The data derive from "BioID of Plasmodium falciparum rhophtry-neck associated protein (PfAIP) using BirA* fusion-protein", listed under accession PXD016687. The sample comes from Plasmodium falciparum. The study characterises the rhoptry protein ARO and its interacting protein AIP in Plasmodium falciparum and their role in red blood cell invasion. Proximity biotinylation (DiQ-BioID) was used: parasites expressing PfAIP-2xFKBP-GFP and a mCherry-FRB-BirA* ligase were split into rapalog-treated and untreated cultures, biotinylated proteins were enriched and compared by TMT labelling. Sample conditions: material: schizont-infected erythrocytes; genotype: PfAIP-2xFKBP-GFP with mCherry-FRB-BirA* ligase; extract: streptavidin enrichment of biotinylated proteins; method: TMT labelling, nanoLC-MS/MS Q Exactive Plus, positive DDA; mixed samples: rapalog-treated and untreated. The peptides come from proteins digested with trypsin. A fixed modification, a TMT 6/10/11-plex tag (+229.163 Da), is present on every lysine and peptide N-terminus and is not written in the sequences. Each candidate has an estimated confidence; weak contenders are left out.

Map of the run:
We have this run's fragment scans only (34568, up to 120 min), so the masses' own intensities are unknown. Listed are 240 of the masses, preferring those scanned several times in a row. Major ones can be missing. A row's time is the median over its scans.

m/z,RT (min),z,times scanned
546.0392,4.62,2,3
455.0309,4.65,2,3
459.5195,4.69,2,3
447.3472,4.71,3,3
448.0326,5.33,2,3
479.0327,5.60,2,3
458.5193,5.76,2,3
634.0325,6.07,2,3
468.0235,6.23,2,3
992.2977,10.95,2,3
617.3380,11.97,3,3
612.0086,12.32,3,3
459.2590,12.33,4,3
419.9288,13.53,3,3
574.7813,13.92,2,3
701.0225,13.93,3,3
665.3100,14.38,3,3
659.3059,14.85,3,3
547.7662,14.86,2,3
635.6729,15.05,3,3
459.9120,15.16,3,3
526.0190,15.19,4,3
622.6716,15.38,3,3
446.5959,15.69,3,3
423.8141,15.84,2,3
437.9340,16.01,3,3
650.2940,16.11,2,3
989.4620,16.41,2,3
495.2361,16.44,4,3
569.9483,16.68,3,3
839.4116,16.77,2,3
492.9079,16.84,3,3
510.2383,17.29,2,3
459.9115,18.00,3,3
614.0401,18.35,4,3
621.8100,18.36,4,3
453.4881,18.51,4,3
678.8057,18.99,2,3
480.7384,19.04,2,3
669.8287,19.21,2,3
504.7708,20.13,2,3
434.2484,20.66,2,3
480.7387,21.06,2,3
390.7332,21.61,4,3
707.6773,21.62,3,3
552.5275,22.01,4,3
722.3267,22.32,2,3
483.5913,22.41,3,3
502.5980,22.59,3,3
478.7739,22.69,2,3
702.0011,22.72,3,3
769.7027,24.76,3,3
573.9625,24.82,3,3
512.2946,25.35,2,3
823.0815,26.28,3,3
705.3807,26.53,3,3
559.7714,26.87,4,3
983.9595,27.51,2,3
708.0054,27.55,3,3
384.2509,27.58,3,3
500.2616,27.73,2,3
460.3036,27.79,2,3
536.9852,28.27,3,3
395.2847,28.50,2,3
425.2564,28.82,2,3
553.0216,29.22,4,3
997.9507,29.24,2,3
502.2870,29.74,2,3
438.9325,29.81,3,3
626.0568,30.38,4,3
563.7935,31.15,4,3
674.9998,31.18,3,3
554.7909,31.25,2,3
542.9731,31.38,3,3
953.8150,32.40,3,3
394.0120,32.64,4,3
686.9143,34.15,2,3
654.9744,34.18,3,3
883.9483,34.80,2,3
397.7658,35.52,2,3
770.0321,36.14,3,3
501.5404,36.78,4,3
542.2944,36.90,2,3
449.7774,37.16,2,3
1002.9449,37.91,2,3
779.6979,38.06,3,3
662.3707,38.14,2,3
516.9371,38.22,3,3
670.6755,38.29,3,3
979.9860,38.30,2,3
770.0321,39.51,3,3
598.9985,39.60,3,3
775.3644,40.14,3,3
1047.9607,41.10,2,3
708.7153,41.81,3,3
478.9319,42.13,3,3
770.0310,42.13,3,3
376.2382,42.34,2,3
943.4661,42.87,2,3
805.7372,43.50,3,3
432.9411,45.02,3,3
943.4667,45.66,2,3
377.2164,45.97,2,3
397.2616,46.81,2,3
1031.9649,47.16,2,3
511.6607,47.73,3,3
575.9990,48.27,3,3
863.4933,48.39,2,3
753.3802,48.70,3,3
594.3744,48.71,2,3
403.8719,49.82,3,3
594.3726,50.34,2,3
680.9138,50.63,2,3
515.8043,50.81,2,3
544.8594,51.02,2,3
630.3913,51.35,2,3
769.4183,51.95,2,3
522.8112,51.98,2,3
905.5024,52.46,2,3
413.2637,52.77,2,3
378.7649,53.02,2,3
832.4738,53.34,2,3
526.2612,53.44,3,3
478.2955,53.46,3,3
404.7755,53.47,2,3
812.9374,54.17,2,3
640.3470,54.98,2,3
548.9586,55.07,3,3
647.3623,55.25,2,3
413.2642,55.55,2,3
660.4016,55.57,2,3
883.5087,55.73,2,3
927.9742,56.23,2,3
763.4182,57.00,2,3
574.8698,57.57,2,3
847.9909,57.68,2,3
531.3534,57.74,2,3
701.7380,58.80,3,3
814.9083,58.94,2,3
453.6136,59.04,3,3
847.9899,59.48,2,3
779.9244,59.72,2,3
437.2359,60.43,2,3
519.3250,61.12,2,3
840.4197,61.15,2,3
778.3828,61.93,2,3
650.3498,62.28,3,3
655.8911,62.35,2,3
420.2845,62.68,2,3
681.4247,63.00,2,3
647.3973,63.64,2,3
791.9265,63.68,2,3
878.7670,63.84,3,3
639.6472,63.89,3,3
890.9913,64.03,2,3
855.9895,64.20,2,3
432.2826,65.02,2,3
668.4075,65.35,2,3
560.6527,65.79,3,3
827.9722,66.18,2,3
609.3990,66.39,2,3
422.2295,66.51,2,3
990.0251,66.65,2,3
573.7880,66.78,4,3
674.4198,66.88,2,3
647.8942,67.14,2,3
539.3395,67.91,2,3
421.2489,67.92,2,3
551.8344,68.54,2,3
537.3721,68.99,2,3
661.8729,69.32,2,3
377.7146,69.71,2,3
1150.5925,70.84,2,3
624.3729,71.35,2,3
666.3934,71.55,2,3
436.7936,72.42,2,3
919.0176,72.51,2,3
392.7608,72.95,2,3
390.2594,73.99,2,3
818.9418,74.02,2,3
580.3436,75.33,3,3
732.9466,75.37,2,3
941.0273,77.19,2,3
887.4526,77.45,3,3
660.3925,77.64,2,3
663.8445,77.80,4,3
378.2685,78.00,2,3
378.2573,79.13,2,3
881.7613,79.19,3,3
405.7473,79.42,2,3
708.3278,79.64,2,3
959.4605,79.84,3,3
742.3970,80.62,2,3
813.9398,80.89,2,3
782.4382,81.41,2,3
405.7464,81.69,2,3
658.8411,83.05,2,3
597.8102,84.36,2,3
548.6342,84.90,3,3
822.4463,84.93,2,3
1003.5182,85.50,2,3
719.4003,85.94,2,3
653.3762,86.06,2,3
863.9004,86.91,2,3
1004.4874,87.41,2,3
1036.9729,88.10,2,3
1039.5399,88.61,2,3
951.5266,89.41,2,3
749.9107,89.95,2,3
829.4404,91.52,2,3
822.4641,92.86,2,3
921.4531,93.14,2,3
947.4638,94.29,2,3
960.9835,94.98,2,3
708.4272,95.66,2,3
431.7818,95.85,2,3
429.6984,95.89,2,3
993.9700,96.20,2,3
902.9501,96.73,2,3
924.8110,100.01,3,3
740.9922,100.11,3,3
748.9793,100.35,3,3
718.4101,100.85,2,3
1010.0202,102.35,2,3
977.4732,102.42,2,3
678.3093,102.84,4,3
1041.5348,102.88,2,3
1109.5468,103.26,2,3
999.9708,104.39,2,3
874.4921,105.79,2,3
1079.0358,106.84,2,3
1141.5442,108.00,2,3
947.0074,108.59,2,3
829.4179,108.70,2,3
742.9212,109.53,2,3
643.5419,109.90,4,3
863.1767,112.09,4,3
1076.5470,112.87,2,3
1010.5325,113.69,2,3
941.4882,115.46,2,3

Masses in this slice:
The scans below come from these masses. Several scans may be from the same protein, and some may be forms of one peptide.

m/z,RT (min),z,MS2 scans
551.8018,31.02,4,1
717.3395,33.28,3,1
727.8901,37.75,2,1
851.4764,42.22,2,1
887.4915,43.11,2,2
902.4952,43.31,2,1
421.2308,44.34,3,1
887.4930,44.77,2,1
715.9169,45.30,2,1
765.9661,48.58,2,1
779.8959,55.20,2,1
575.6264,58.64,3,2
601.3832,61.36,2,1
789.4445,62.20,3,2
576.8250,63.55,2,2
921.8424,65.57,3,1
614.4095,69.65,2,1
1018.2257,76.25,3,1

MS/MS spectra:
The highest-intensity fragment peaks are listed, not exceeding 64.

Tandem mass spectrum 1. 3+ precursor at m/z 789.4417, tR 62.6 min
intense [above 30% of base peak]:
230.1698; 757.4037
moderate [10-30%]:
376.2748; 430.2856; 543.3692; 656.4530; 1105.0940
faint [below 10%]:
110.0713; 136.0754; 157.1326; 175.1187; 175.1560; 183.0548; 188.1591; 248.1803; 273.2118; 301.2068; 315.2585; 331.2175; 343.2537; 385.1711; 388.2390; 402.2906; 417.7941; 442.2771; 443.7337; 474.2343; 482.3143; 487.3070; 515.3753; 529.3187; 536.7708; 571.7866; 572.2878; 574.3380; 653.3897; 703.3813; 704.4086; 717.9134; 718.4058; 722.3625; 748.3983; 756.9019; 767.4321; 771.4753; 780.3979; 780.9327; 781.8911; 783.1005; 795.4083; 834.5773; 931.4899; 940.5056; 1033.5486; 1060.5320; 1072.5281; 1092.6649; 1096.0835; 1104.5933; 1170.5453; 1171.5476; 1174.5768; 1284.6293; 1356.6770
Assigned peaks: {"376.2748": "y1", "834.5773": "y3", "417.7941": "y3^2+", "482.3143": "y4^2+", "1092.6649": "y5", "653.3897": "y7^2+", "717.9134": "y8^2+", "301.2068": "b1", "388.2390": "b2", "487.3070": "b3", "574.3380": "b4", "703.3813": "b5", "931.4899": "b7", "1060.5320": "b8", "1174.5768": "b9", "273.2118": "a1", "783.1005": "precursor-H2O^3+", "230.1698": "intact tag"}
Hits:
1. ASVSEIN[+0.9840]ENVEETKK selected as M+1 [0.90]
From: EMP1-trafficking protein (PF3D7_0730900, Q8IBF2)

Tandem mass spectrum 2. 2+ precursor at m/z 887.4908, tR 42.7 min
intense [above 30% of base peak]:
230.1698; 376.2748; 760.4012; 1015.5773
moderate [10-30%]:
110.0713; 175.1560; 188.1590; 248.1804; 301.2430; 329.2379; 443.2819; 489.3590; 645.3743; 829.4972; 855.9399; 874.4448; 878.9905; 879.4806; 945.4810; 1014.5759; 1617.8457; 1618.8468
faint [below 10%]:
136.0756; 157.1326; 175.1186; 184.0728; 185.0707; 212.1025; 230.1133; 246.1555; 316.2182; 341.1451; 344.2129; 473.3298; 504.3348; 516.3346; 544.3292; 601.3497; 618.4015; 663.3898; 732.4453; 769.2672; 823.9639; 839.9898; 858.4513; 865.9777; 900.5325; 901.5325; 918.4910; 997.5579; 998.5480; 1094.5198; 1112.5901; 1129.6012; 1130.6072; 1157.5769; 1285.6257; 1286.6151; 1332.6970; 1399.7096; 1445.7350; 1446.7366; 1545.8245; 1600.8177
Assigned peaks: {"376.2748": "y1", "489.3590": "y2", "618.4015": "y3", "732.4453": "y4", "829.4972": "y5", "900.5325": "y6", "1014.5759": "y7", "1129.6012": "y8", "1445.7350": "y11", "329.2379": "b1", "443.2819": "b2", "544.3292": "b3", "645.3743": "b4", "760.4012": "b5", "874.4448": "b6", "945.4810": "b7", "1285.6257": "b10", "997.5579": "y7-NH3", "301.2430": "a1", "516.3346": "a3", "212.1025": "internal PN", "341.1451": "internal PNE", "230.1698": "intact tag", "901.5325": "y6 M+1"}
Hits:
1. VNTTN[+0.9840]NAPNEIK [0.99]
From: EMP1-trafficking protein (PF3D7_0730900, Q8IBF2)

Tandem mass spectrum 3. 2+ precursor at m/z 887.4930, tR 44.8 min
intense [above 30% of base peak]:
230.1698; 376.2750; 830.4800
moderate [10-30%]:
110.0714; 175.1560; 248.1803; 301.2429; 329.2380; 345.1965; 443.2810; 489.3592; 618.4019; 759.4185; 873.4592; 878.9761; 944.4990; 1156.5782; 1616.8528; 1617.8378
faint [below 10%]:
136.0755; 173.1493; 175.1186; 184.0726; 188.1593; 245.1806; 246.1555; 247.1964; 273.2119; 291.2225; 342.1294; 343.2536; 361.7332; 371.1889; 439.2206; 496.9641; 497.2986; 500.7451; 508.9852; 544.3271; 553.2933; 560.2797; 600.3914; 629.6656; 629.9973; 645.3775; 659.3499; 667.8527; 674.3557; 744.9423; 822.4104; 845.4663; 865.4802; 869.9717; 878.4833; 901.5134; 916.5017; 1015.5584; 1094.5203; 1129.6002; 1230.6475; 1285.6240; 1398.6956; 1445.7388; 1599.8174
Same precursor as scan 2, but 2 min later. A modification may sit on another residue here, which would move the fragments between the two sites. The peaks in common include scan 2's b3, b4, b10, y1, y2, y3, y8 and y11.
Assigned peaks: {"376.2750": "y1", "489.3592": "y2", "618.4019": "y3", "830.4800": "y5", "901.5134": "y6", "1015.5584": "y7", "1129.6002": "y8", "1230.6475": "y9", "1445.7388": "y11", "329.2380": "b1", "443.2810": "b2", "544.3271": "b3", "645.3775": "b4", "759.4185": "b5", "873.4592": "b6", "944.4990": "b7", "1156.5782": "b9", "1285.6240": "b10", "1398.6956": "b11", "600.3914": "y3-H2O", "301.2429": "a1", "845.4663": "a6", "916.5017": "a7", "878.4833": "precursor-H2O^2+", "878.9761": "precursor-NH3^2+", "342.1294": "internal PN[+0.9840]E", "230.1698": "intact tag"}
Hits:
1. VNTTNNAPN[+0.9840]EIK [0.99]
From: EMP1-trafficking protein (PF3D7_0730900, Q8IBF2)

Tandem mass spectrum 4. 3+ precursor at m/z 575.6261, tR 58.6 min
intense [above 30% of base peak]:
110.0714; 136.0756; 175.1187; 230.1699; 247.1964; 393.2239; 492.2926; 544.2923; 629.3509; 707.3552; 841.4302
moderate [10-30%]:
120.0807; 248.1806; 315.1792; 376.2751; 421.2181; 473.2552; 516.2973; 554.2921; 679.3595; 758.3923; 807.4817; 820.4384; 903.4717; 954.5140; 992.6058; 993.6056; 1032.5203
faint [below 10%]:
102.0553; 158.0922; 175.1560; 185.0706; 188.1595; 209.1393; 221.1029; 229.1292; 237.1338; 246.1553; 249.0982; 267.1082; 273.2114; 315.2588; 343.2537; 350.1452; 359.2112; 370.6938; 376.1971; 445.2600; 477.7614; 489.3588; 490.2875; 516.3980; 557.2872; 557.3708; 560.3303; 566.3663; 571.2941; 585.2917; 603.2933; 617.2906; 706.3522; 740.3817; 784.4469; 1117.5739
Assigned peaks: {"175.1187": "y1", "246.1553": "y2", "393.2239": "y3", "492.2926": "y4", "629.3509": "y5", "315.1792": "y5^2+", "758.3923": "y6", "359.2112": "b1", "473.2552": "b2", "544.2923": "b3", "707.3552": "b4", "820.4384": "b5", "617.2906": "b8^2+", "158.0922": "y1-NH3", "229.1292": "y2-NH3", "376.1971": "y3-NH3", "740.3817": "y6-H2O", "370.6938": "y6-H2O^2+", "841.4302": "y7-CH4SO", "954.5140": "y8-CH4SO", "1117.5739": "y9-CH4SO", "903.4717": "b6-CH4SO", "1032.5203": "b7-CH4SO", "445.2600": "a2", "516.2973": "a3", "679.3595": "a4", "554.2921": "precursor-CH4SO^3+", "209.1393": "internal HV-CO", "237.1338": "internal HV", "249.0982": "internal EH-H2O", "267.1082": "internal EH", "102.0553": "immonium E", "110.0714": "immonium H", "120.0807": "immonium F", "136.0756": "immonium Y", "230.1699": "intact tag"}
Hits:
1. ENAYLM[+15.9949]EHVFAR [0.99]
From: N-terminal acetyltransferase A complex catalytic subunit ARD1, putative (PF3D7_1003300, Q8IK04)

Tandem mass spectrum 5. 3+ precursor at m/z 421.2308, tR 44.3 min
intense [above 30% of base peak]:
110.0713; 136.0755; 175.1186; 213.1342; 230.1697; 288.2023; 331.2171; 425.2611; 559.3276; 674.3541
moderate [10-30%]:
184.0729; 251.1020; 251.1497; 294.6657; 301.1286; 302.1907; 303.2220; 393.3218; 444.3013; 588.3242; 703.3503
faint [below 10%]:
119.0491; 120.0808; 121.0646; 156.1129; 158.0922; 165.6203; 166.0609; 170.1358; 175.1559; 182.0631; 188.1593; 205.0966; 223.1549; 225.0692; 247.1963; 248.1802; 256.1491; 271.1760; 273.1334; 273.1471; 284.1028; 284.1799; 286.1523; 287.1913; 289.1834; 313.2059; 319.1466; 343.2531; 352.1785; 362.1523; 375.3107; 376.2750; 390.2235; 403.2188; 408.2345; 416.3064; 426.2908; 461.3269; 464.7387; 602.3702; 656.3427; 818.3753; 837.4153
Assigned peaks: {"175.1186": "y1", "288.2023": "y2", "425.2611": "y3", "213.1342": "y3^2+", "588.3242": "y4", "294.6657": "y4^2+", "703.3503": "y5", "352.1785": "y5^2+", "818.3753": "y6", "331.2171": "b1", "444.3013": "b2", "559.3276": "b3", "674.3541": "b4", "837.4153": "b5", "158.0922": "y1-NH3", "271.1760": "y2-NH3", "408.2345": "y3-NH3", "286.1523": "y4-NH3^2+", "426.2908": "b2-H2O", "656.3427": "b4-H2O", "303.2220": "a1", "416.3064": "a2", "223.1549": "internal HL-CO", "251.1497": "internal HL", "273.1334": "internal YH-CO", "301.1286": "internal YH", "110.0713": "immonium H", "136.0755": "immonium Y", "230.1697": "intact tag"}
Hits:
1. TLDN[+0.9840]YHLR [0.99]
From: Small ribosomal subunit protein eS1 (RPS3A, O97313)

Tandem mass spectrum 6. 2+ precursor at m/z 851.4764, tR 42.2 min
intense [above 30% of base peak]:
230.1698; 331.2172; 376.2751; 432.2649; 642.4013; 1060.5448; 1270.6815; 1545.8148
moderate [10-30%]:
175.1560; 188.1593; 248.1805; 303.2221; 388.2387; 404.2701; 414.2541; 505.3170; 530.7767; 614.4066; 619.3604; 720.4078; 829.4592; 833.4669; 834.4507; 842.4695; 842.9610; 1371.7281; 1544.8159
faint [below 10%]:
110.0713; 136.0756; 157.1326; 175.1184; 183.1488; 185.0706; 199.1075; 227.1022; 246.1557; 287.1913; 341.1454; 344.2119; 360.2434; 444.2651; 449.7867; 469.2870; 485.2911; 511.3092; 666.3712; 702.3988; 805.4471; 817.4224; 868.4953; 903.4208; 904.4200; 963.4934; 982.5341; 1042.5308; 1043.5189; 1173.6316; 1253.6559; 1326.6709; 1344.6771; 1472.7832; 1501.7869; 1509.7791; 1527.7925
Assigned peaks: {"376.2751": "y1", "505.3170": "y2", "619.3604": "y3", "720.4078": "y4", "834.4507": "y5", "963.4934": "y6", "1060.5448": "y7", "530.7767": "y7^2+", "1173.6316": "y8", "1270.6815": "y9", "1371.7281": "y10", "331.2172": "b1", "432.2649": "b2", "642.4013": "b4", "868.4953": "b6", "982.5341": "b7", "1326.6709": "b10", "702.3988": "y4-H2O", "817.4224": "y5-NH3", "1042.5308": "y7-H2O", "1043.5189": "y7-NH3", "1253.6559": "y9-NH3", "414.2541": "b2-H2O", "511.3092": "b3-H2O", "303.2221": "a1", "404.2701": "a2", "614.4066": "a4", "842.4695": "precursor-H2O^2+", "842.9610": "precursor-NH3^2+", "199.1075": "internal TP", "227.1022": "internal PE", "341.1454": "internal PEN", "230.1698": "intact tag"}
Hits:
1. TTPLPENTNEK [0.99]
From: Tetratricopeptide repeat protein, putative (PF3D7_1205600, Q8I5Y9)

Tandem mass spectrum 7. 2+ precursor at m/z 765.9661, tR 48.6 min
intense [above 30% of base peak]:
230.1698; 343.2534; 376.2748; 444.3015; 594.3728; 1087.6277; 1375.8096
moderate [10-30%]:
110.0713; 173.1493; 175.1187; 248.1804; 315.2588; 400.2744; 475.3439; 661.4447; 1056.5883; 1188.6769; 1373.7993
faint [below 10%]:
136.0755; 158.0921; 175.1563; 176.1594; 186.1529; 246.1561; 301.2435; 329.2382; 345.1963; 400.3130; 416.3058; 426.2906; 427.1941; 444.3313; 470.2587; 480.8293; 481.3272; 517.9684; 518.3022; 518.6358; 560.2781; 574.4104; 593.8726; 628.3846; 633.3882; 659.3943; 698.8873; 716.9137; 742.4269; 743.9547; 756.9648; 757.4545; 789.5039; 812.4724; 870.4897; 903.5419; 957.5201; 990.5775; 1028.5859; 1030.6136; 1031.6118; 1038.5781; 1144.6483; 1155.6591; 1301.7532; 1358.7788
Assigned peaks: {"376.2748": "y1", "475.3439": "y2", "574.4104": "y3", "661.4447": "y4", "789.5039": "y5", "903.5419": "y6", "990.5775": "y7", "1087.6277": "y8", "1188.6769": "y9", "343.2534": "b1", "444.3015": "b2", "628.3846": "b4", "742.4269": "b5", "870.4897": "b6", "957.5201": "b7", "1056.5883": "b8", "1155.6591": "b9", "426.2906": "b2-H2O", "1038.5781": "b8-H2O", "315.2588": "a1", "416.3058": "a2", "1028.5859": "a8", "756.9648": "precursor-H2O^2+", "757.4545": "precursor-NH3^2+", "427.1941": "internal PSNQ", "230.1698": "intact tag"}
Hits:
1. ITPSNQSVVK [0.99]
From: Serine/threonine protein kinase, putative (PF3D7_1450000, Q8IKX5)

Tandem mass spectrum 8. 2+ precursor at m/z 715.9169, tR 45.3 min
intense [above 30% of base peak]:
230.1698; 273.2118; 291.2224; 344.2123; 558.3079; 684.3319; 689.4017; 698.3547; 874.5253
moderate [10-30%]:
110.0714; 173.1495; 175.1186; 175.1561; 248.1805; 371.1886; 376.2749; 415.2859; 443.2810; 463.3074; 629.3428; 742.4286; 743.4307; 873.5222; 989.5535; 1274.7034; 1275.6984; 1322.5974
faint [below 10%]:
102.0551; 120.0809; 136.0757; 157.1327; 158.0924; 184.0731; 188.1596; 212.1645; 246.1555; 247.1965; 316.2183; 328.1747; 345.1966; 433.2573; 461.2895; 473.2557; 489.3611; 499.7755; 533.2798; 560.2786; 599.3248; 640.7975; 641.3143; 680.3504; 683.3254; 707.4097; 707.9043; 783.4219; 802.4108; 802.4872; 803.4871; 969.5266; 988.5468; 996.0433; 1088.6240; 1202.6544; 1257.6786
Assigned peaks: {"376.2749": "y1", "463.3074": "y2", "689.4017": "y4", "802.4872": "y5", "873.5222": "y6", "988.5468": "y7", "344.2123": "b1", "443.2810": "b2", "558.3079": "b3", "629.3428": "b4", "742.4286": "b5", "316.2183": "a1", "415.2859": "a2", "102.0551": "immonium E", "230.1698": "intact tag"}
Hits:
1. NVN[+0.9840]ALPESK [0.99]
From: Small ribosomal subunit protein eS1 (RPS3A, O97313)

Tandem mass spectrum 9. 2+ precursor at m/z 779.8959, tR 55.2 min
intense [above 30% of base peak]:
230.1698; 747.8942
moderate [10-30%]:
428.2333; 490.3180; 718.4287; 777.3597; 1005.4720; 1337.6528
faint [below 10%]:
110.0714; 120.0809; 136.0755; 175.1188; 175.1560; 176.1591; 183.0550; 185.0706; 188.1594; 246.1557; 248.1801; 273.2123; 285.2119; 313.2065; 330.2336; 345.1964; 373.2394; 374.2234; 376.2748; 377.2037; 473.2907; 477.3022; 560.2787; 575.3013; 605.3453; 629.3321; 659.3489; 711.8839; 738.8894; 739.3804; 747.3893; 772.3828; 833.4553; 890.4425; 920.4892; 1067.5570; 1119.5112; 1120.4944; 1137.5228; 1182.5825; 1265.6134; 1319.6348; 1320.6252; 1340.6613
Assigned peaks: {"376.2748": "y1", "490.3180": "y2", "605.3453": "y3", "718.4287": "y4", "833.4553": "y5", "920.4892": "y6", "1067.5570": "y7", "1182.5825": "y8", "377.2037": "b1", "473.2907": "y2-NH3", "428.2333": "b2-CH4SO", "575.3013": "b3-CH4SO", "777.3597": "b5-CH4SO", "890.4425": "b6-CH4SO", "1005.4720": "b7-CH4SO", "1119.5112": "b8-CH4SO", "747.8942": "precursor-CH4SO^2+", "120.0809": "immonium F", "230.1698": "intact tag"}
Hits:
1. M[+15.9949]DFSDIDNK [0.99]
From: Plasmodium RESA N-terminal domain-containing protein (PF3D7_0402100, Q8I205)

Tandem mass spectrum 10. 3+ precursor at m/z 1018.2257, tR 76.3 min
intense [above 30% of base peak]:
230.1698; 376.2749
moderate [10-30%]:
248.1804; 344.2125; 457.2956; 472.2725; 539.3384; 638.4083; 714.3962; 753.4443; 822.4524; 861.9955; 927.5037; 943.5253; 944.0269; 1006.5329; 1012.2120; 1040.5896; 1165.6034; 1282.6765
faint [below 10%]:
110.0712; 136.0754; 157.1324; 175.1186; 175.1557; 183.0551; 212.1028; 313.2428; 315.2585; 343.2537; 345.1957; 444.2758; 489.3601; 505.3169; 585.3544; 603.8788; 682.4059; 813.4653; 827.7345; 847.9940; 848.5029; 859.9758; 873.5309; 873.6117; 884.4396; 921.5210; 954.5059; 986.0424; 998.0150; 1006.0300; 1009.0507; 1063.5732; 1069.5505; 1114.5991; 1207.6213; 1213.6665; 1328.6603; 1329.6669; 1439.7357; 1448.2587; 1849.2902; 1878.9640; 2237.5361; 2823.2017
Assigned peaks: {"376.2749": "y1", "539.3384": "y2", "638.4083": "y3", "954.5059": "y6", "1165.6034": "y8", "1328.6603": "y9", "1006.0300": "y13^2+", "344.2125": "b1", "472.2725": "b2", "585.3544": "b3", "714.3962": "b4", "813.4653": "b5", "927.5037": "b6", "1040.5896": "b7", "861.9955": "b11^2+", "943.5253": "b12^2+", "1329.6669": "b19-NH3^2+", "444.2758": "a2", "212.1028": "internal PN", "136.0754": "immonium Y", "230.1698": "intact tag", "944.0269": "b12^2+ M+1", "1006.5329": "y13^2+ M+1"}
Hits:
1. NQLEVNLPNNKYPNSNDVYK selected as M+2 [0.98]
From: non-specific serine/threonine protein kinase (PF3D7_0302100, O77306)

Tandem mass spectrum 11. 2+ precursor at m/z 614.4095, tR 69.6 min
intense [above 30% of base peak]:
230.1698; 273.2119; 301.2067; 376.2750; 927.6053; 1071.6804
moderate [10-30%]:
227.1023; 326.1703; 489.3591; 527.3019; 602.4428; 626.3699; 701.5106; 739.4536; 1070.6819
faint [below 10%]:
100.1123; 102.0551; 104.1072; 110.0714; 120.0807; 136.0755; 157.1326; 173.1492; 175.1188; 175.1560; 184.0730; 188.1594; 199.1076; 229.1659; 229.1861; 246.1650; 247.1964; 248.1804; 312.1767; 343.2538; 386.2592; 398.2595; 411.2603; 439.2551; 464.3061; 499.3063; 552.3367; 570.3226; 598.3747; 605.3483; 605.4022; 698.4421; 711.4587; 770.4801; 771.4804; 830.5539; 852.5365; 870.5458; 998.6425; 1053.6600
Assigned peaks: {"376.2750": "y1", "489.3591": "y2", "602.4428": "y3", "701.5106": "y4", "830.5539": "y5", "927.6053": "y6", "464.3061": "y6^2+", "301.2067": "b1", "398.2595": "b2", "527.3019": "b3", "626.3699": "b4", "739.4536": "b5", "852.5365": "b6", "273.2119": "a1", "499.3063": "a3", "598.3747": "a4", "711.4587": "a5", "605.4022": "precursor-H2O^2+", "199.1076": "internal PE-CO", "227.1023": "internal PE", "326.1703": "internal PEV", "439.2551": "internal PEVI", "552.3367": "internal PEVIL", "102.0551": "immonium E", "230.1698": "intact tag"}
Hits:
1. APEVILK [0.98]
From: non-specific serine/threonine protein kinase (PF3D7_0302100, O77306)

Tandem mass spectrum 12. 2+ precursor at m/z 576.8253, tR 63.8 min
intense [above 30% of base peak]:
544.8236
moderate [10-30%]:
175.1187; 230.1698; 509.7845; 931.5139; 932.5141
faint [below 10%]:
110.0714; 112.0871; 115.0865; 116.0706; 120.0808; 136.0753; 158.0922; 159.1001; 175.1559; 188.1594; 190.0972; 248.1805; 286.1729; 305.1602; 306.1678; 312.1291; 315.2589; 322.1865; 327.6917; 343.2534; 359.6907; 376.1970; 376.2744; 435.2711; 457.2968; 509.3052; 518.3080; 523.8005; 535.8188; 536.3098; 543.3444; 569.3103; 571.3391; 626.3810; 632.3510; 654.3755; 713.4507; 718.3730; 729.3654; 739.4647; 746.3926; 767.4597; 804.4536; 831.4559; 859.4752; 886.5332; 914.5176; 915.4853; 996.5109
Assigned peaks: {"175.1187": "y1", "322.1865": "y2", "435.2711": "y3", "343.2534": "b1", "457.2968": "b2", "571.3391": "b3", "718.3730": "b4", "831.4559": "b5", "158.0922": "y1-NH3", "305.1602": "y2-NH3", "518.3080": "y4-CH4SO", "632.3510": "y5-CH4SO", "746.3926": "y6-CH4SO", "654.3755": "b4-CH4SO", "767.4597": "b5-CH4SO", "315.2589": "a1", "543.3444": "a3", "544.8236": "precursor-CH4SO^2+", "112.0871": "immonium R-NH3", "120.0808": "immonium F", "230.1698": "intact tag"}
Hits:
1. INNM[+15.9949]LFR [0.99]
From: Uncharacterized protein (PF3D7_1206800, Q8I5X7)

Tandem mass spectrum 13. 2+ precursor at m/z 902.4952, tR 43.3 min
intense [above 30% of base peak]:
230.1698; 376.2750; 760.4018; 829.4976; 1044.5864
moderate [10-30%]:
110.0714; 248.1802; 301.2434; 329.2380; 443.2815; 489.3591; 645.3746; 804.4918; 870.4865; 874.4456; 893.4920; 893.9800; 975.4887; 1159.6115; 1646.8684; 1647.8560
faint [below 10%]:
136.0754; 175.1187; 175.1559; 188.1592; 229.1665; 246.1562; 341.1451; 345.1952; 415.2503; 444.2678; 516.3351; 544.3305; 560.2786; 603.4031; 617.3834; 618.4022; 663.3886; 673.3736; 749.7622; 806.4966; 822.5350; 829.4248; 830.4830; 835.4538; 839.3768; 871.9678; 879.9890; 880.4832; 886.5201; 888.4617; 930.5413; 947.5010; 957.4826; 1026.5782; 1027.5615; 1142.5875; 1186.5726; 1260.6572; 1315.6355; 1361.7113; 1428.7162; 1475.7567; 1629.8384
Assigned peaks: {"376.2750": "y1", "489.3591": "y2", "618.4022": "y3", "829.4976": "y5", "930.5413": "y6", "1044.5864": "y7", "1159.6115": "y8", "1260.6572": "y9", "1361.7113": "y10", "1475.7567": "y11", "329.2380": "b1", "443.2815": "b2", "544.3305": "b3", "645.3746": "b4", "760.4018": "b5", "874.4456": "b6", "975.4887": "b7", "1315.6355": "b10", "1428.7162": "b11", "1026.5782": "y7-H2O", "1027.5615": "y7-NH3", "1142.5875": "y8-NH3", "957.4826": "b7-H2O", "301.2434": "a1", "516.3351": "a3", "617.3834": "a4", "947.5010": "a7", "893.4920": "precursor-H2O^2+", "893.9800": "precursor-NH3^2+", "341.1451": "internal PNE", "230.1698": "intact tag"}
Hits:
1. VNTTN[+0.9840]NTPNEIK [0.99]
From: EMP1-trafficking protein (PF3D7_0730900, Q8IBF2)

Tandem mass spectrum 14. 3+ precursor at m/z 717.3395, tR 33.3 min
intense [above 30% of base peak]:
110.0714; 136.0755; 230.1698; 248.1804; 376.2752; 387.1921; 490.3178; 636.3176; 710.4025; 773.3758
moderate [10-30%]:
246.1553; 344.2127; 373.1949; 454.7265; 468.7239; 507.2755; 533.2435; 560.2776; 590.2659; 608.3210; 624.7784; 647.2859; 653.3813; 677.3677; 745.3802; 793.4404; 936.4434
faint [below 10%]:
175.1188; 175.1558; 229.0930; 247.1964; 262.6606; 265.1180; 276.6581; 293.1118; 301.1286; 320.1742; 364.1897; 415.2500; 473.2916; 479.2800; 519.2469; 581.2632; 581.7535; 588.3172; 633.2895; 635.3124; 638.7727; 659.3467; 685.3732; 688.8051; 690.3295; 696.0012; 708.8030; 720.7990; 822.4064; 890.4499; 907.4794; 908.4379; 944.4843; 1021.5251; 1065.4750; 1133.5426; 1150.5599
Assigned peaks: {"376.2752": "y1", "490.3178": "y2", "653.3813": "y3", "710.4025": "y4", "344.2127": "b1", "507.2755": "b2", "636.3176": "b3", "773.3758": "b4", "387.1921": "b4^2+", "936.4434": "b5", "468.7239": "b5^2+", "1065.4750": "b6", "533.2435": "b6^2+", "590.2659": "b7^2+", "647.2859": "b8^2+", "720.7990": "b9^2+", "473.2916": "y2-NH3", "793.4404": "y5-CH4SO", "907.4794": "y6-CH4SO", "1021.5251": "y7-CH4SO", "1150.5599": "y8-CH4SO", "581.2632": "b7-H2O^2+", "581.7535": "b7-NH3^2+", "638.7727": "b8-NH3^2+", "479.2800": "a2", "608.3210": "a3", "745.3802": "a4", "696.0012": "precursor-CH4SO^3+", "229.0930": "internal NN", "265.1180": "internal YE-CO", "293.1118": "internal YE", "301.1286": "internal HY", "110.0714": "immonium H", "136.0755": "immonium Y", "230.1698": "intact tag"}
Hits:
1. NYEHYENNM[+15.9949]GYNK [0.99]
From: non-specific serine/threonine protein kinase (PF3D7_0302100, O77306)

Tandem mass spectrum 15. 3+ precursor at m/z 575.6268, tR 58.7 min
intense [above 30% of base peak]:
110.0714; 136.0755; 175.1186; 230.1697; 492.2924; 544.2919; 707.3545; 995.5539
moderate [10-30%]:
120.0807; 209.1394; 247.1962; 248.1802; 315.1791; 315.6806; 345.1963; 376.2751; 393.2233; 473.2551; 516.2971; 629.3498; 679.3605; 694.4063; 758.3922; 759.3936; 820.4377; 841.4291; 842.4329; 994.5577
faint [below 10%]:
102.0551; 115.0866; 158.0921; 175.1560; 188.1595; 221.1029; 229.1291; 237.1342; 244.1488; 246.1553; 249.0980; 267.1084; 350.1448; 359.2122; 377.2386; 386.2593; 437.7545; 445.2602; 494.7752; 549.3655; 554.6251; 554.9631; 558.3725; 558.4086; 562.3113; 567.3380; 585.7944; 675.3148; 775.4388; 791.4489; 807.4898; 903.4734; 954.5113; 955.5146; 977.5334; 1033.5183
The same precursor as scan 4 and at about the same time. Shared peaks include that scan's b5, y1, y2, y3, y4, y5, y5^2+ and y6.
Assigned peaks: {"175.1186": "y1", "246.1553": "y2", "393.2233": "y3", "492.2924": "y4", "629.3498": "y5", "315.1791": "y5^2+", "758.3922": "y6", "359.2122": "b1", "473.2551": "b2", "544.2919": "b3", "707.3545": "b4", "820.4377": "b5", "158.0921": "y1-NH3", "229.1291": "y2-NH3", "841.4291": "y7-CH4SO", "954.5113": "y8-CH4SO", "675.3148": "y11-NH3^2+", "903.4734": "b6-CH4SO", "445.2602": "a2", "516.2971": "a3", "679.3605": "a4", "209.1394": "internal HV-CO", "237.1342": "internal HV", "249.0980": "internal EH-H2O", "267.1084": "internal EH", "102.0551": "immonium E", "110.0714": "immonium H", "120.0807": "immonium F", "136.0755": "immonium Y", "230.1697": "intact tag"}
Hits:
1. ENAYLM[+15.9949]EHVFAR [0.99]
From: N-terminal acetyltransferase A complex catalytic subunit ARD1, putative (PF3D7_1003300, Q8IK04)

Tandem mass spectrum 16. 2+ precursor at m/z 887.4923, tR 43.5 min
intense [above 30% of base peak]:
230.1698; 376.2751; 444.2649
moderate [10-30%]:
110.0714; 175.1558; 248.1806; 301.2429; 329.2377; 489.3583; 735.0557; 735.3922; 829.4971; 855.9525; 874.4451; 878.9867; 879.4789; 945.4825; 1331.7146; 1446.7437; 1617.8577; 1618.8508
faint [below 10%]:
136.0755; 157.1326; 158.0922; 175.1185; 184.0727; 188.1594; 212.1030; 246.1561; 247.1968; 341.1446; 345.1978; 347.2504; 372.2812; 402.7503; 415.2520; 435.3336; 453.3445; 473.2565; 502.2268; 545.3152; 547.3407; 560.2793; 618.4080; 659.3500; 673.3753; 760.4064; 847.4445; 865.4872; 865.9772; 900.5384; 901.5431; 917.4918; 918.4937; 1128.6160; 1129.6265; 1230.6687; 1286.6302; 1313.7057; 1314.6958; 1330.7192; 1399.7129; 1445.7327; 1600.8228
The same precursor as scan 3. A modification may sit on another residue here, which would move the fragments between the two sites. Shared peaks include scan 3's b1, y1, y2, y3 and y11.
Assigned peaks: {"376.2751": "y1", "489.3583": "y2", "618.4080": "y3", "829.4971": "y5", "900.5384": "y6", "1128.6160": "y8", "1330.7192": "y10", "1445.7327": "y11", "329.2377": "b1", "444.2649": "b2", "545.3152": "b3", "760.4064": "b5", "874.4451": "b6", "945.4825": "b7", "1313.7057": "y10-NH3", "301.2429": "a1", "917.4918": "a7", "878.9867": "precursor-NH3^2+", "212.1030": "internal PN", "341.1446": "internal PNE", "230.1698": "intact tag", "1129.6265": "y8 M+1"}
Hits:
1. VN[+0.9840]TTNNAPNEIK [0.99]
From: EMP1-trafficking protein (PF3D7_0730900, Q8IBF2)

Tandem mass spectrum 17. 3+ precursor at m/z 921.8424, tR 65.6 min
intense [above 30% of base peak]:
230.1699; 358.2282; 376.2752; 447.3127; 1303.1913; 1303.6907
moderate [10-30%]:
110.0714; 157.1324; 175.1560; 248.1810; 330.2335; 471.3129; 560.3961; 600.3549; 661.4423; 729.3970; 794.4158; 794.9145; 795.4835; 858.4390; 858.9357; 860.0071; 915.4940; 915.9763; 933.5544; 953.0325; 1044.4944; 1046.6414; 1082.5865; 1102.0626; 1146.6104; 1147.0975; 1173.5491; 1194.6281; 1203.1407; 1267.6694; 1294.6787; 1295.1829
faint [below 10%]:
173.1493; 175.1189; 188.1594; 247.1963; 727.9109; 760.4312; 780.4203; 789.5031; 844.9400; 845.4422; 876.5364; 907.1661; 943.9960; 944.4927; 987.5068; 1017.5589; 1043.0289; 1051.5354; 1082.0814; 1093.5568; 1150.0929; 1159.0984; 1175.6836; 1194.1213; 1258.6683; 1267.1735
Assigned peaks: {"376.2752": "y1", "447.3127": "y2", "560.3961": "y3", "661.4423": "y4", "789.5031": "y5", "876.5364": "y6", "933.5544": "y7", "1046.6414": "y8", "1175.6836": "y9", "795.4835": "y11^2+", "860.0071": "y12^2+", "953.0325": "y14^2+", "1017.5589": "y15^2+", "1082.0814": "y16^2+", "1146.6104": "y17^2+", "1203.1407": "y18^2+", "358.2282": "b1", "471.3129": "b2", "600.3549": "b3", "729.3970": "b4", "858.4390": "b5", "1044.4944": "b7", "1173.5491": "b8", "794.4158": "b10^2+", "858.9357": "b11^2+", "943.9960": "b13^2+", "987.5068": "b14^2+", "1051.5354": "b15^2+", "1102.0626": "b16^2+", "1194.1213": "b18^2+", "1194.6281": "y18-NH3^2+", "1043.0289": "b15-NH3^2+", "1150.0929": "b17-NH3^2+", "330.2335": "a1", "230.1699": "intact tag", "794.9145": "b10^2+ M+1", "944.4927": "b13^2+ M+1", "1082.5865": "y16^2+ M+1"}
Hits:
1. QIEEEGEEGKELGSQTIAK selected as M+1 [0.99]
From: Tetratricopeptide repeat protein, putative (PF3D7_1205600, Q8I5Y9)

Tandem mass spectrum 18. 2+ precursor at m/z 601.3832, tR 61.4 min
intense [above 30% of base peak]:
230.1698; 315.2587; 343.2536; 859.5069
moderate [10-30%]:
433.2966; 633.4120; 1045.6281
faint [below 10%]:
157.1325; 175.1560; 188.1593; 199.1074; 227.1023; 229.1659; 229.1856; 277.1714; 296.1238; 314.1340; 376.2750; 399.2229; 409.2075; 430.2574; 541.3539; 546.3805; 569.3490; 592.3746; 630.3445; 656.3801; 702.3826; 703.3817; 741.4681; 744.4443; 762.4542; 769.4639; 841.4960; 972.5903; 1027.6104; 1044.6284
Assigned peaks: {"376.2750": "y1", "433.2966": "y2", "546.3805": "y3", "633.4120": "y4", "762.4542": "y5", "859.5069": "y6", "430.2574": "y6^2+", "343.2536": "b1", "569.3490": "b3", "656.3801": "b4", "769.4639": "b5", "744.4443": "y5-H2O", "841.4960": "y6-H2O", "315.2587": "a1", "541.3539": "a3", "741.4681": "a5", "592.3746": "precursor-H2O^2+", "199.1074": "internal PE-CO", "227.1023": "internal PE", "296.1238": "internal PES-H2O", "314.1340": "internal PES", "230.1698": "intact tag"}
Hits:
1. IPESIGK [0.99]
From: Small ribosomal subunit protein eS1 (RPS3A, O97313)

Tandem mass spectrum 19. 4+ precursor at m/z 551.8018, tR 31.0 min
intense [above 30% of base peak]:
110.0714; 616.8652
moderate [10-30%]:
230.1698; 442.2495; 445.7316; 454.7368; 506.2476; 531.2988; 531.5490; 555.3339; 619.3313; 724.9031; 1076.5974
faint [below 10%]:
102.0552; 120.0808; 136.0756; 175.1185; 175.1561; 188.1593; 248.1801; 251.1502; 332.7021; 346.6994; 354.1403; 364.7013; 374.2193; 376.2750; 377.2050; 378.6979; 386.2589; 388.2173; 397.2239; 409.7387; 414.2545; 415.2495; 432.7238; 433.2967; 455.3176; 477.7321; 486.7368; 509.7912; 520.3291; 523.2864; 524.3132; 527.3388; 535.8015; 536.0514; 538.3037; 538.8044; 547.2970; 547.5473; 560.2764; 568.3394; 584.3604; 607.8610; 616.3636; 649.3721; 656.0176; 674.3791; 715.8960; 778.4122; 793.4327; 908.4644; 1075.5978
Assigned peaks: {"376.2750": "y1", "433.2967": "y2", "520.3291": "y3", "649.3721": "y4", "778.4122": "y5", "568.3394": "y6^2+", "616.8652": "y7^2+", "674.3791": "y8^2+", "724.9031": "y9^2+", "793.4327": "y10^2+", "377.2050": "b1", "506.2476": "b2", "619.3313": "b3", "378.6979": "b4^2+", "486.7368": "b6^2+", "607.8610": "y7-H2O^2+", "715.8960": "y9-H2O^2+", "442.2495": "b2-CH4SO", "555.3339": "b3-CH4SO", "908.4644": "b6-CH4SO", "477.7321": "b6-H2O^2+", "535.8015": "precursor-CH4SO^4+", "547.2970": "precursor-H2O^4+", "547.5473": "precursor-NH3^4+", "251.1502": "internal LH", "354.1403": "internal HTD", "455.3176": "internal PK", "584.3604": "internal PKE", "102.0552": "immonium E", "110.0714": "immonium H", "230.1698": "intact tag", "536.0514": "precursor-CH4SO^4+ M+1"}
Hits:
1. M[+15.9949]ELHTDPKEESGK [0.99]
From: Small ribosomal subunit protein eS1 (RPS3A, O97313)

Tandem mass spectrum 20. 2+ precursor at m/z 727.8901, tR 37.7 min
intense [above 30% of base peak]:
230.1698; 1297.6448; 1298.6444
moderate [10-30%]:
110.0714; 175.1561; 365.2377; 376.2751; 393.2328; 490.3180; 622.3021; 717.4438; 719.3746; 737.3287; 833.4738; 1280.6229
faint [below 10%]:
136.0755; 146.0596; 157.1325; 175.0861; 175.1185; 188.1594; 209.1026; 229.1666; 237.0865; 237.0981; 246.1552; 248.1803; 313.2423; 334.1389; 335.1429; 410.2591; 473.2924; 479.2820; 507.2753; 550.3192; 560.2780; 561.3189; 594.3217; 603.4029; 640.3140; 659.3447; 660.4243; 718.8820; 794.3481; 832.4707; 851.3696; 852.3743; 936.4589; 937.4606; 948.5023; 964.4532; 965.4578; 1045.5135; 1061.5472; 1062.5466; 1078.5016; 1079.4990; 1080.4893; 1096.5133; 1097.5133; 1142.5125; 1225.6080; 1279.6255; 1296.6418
Assigned peaks: {"376.2751": "y1", "490.3180": "y2", "603.4029": "y3", "660.4243": "y4", "717.4438": "y5", "832.4707": "y6", "1061.5472": "y8", "393.2328": "b1", "507.2753": "b2", "622.3021": "b3", "737.3287": "b4", "794.3481": "b5", "851.3696": "b6", "964.4532": "b7", "1078.5016": "b8", "473.2924": "y2-NH3", "365.2377": "a1", "479.2820": "a2", "936.4589": "a7", "136.0755": "immonium Y", "230.1698": "intact tag", "833.4738": "y6 M+1", "852.3743": "b6 M+1", "937.4606": "a7 M+1", "965.4578": "b7 M+1", "1062.5466": "y8 M+1", "1079.4990": "b8 M+1"}
Hits:
1. YNDDGGINK selected as M+1 [0.99]
From: EMP1-trafficking protein (PF3D7_0730900, Q8IBF2)

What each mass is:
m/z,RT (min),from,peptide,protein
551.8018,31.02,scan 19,M[+15.9949]ELHTDPKEESGK,RPS3A
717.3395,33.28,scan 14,NYEHYENNM[+15.9949]GYNK,non-specific serine/threonine protein kinase (O77306)
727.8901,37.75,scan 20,YNDDGGINK selected as M+1,EMP1-trafficking protein (Q8IBF2)
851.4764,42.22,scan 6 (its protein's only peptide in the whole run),TTPLPENTNEK,"Tetratricopeptide repeat protein, putative (Q8I5Y9) (rests on one peptide)"
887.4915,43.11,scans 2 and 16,VN[+0.9840]TTNNAPNEIK,EMP1-trafficking protein (Q8IBF2)
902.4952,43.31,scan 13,VNTTN[+0.9840]NTPNEIK,EMP1-trafficking protein (Q8IBF2)
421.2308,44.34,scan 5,TLDN[+0.9840]YHLR,RPS3A
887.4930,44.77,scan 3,VNTTNNAPN[+0.9840]EIK,EMP1-trafficking protein (Q8IBF2)
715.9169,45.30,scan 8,NVN[+0.9840]ALPESK,RPS3A
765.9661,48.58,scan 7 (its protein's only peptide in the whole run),ITPSNQSVVK,"Serine/threonine protein kinase, putative (Q8IKX5) (rests on one peptide)"
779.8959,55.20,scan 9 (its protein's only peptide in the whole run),M[+15.9949]DFSDIDNK,Plasmodium RESA N-terminal domain-containing protein (Q8I205) (rests on one peptide)
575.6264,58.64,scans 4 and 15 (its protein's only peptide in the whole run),ENAYLM[+15.9949]EHVFAR,"N-terminal acetyltransferase A complex catalytic subunit ARD1, putative (Q8IK04) (rests on one peptide)"
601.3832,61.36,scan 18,IPESIGK,RPS3A
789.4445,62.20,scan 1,ASVSEIN[+0.9840]ENVEETKK selected as M+1,EMP1-trafficking protein (Q8IBF2)
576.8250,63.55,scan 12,INNM[+15.9949]LFR,Uncharacterized protein (Q8I5X7)
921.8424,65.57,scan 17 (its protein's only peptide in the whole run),QIEEEGEEGKELGSQTIAK selected as M+1,"Tetratricopeptide repeat protein, putative (Q8I5Y9) (rests on one peptide)"
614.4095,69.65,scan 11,APEVILK,non-specific serine/threonine protein kinase (O77306)
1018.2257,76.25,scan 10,NQLEVNLPNNKYPNSNDVYK selected as M+2,non-specific serine/threonine protein kinase (O77306)

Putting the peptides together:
- Scans 1, 2, 3, 13, 16 and 20: 4 peptides of EMP1-trafficking protein (PF3D7_0730900, Q8IBF2). These scans cover residues 344-355, 366-377, 533-541 and 1141-1155 of its 2110 residues.
- Scans 5, 8, 18 and 19: 4 peptides of Small ribosomal subunit protein eS1 (RPS3A, O97313). These scans cover residues 129-136, 189-195 and 229-250 of its 262 residues.
- Scans 6 and 17: 2 peptides of Tetratricopeptide repeat protein, putative (PF3D7_1205600, Q8I5Y9). These scans cover residues 237-247 and 266-284 of its 333 residues.
- Scans 10, 11 and 14: 3 peptides of non-specific serine/threonine protein kinase (PF3D7_0302100, O77306). These scans cover residues 587-606, 715-721 and 1151-1163 of its 1338 residues.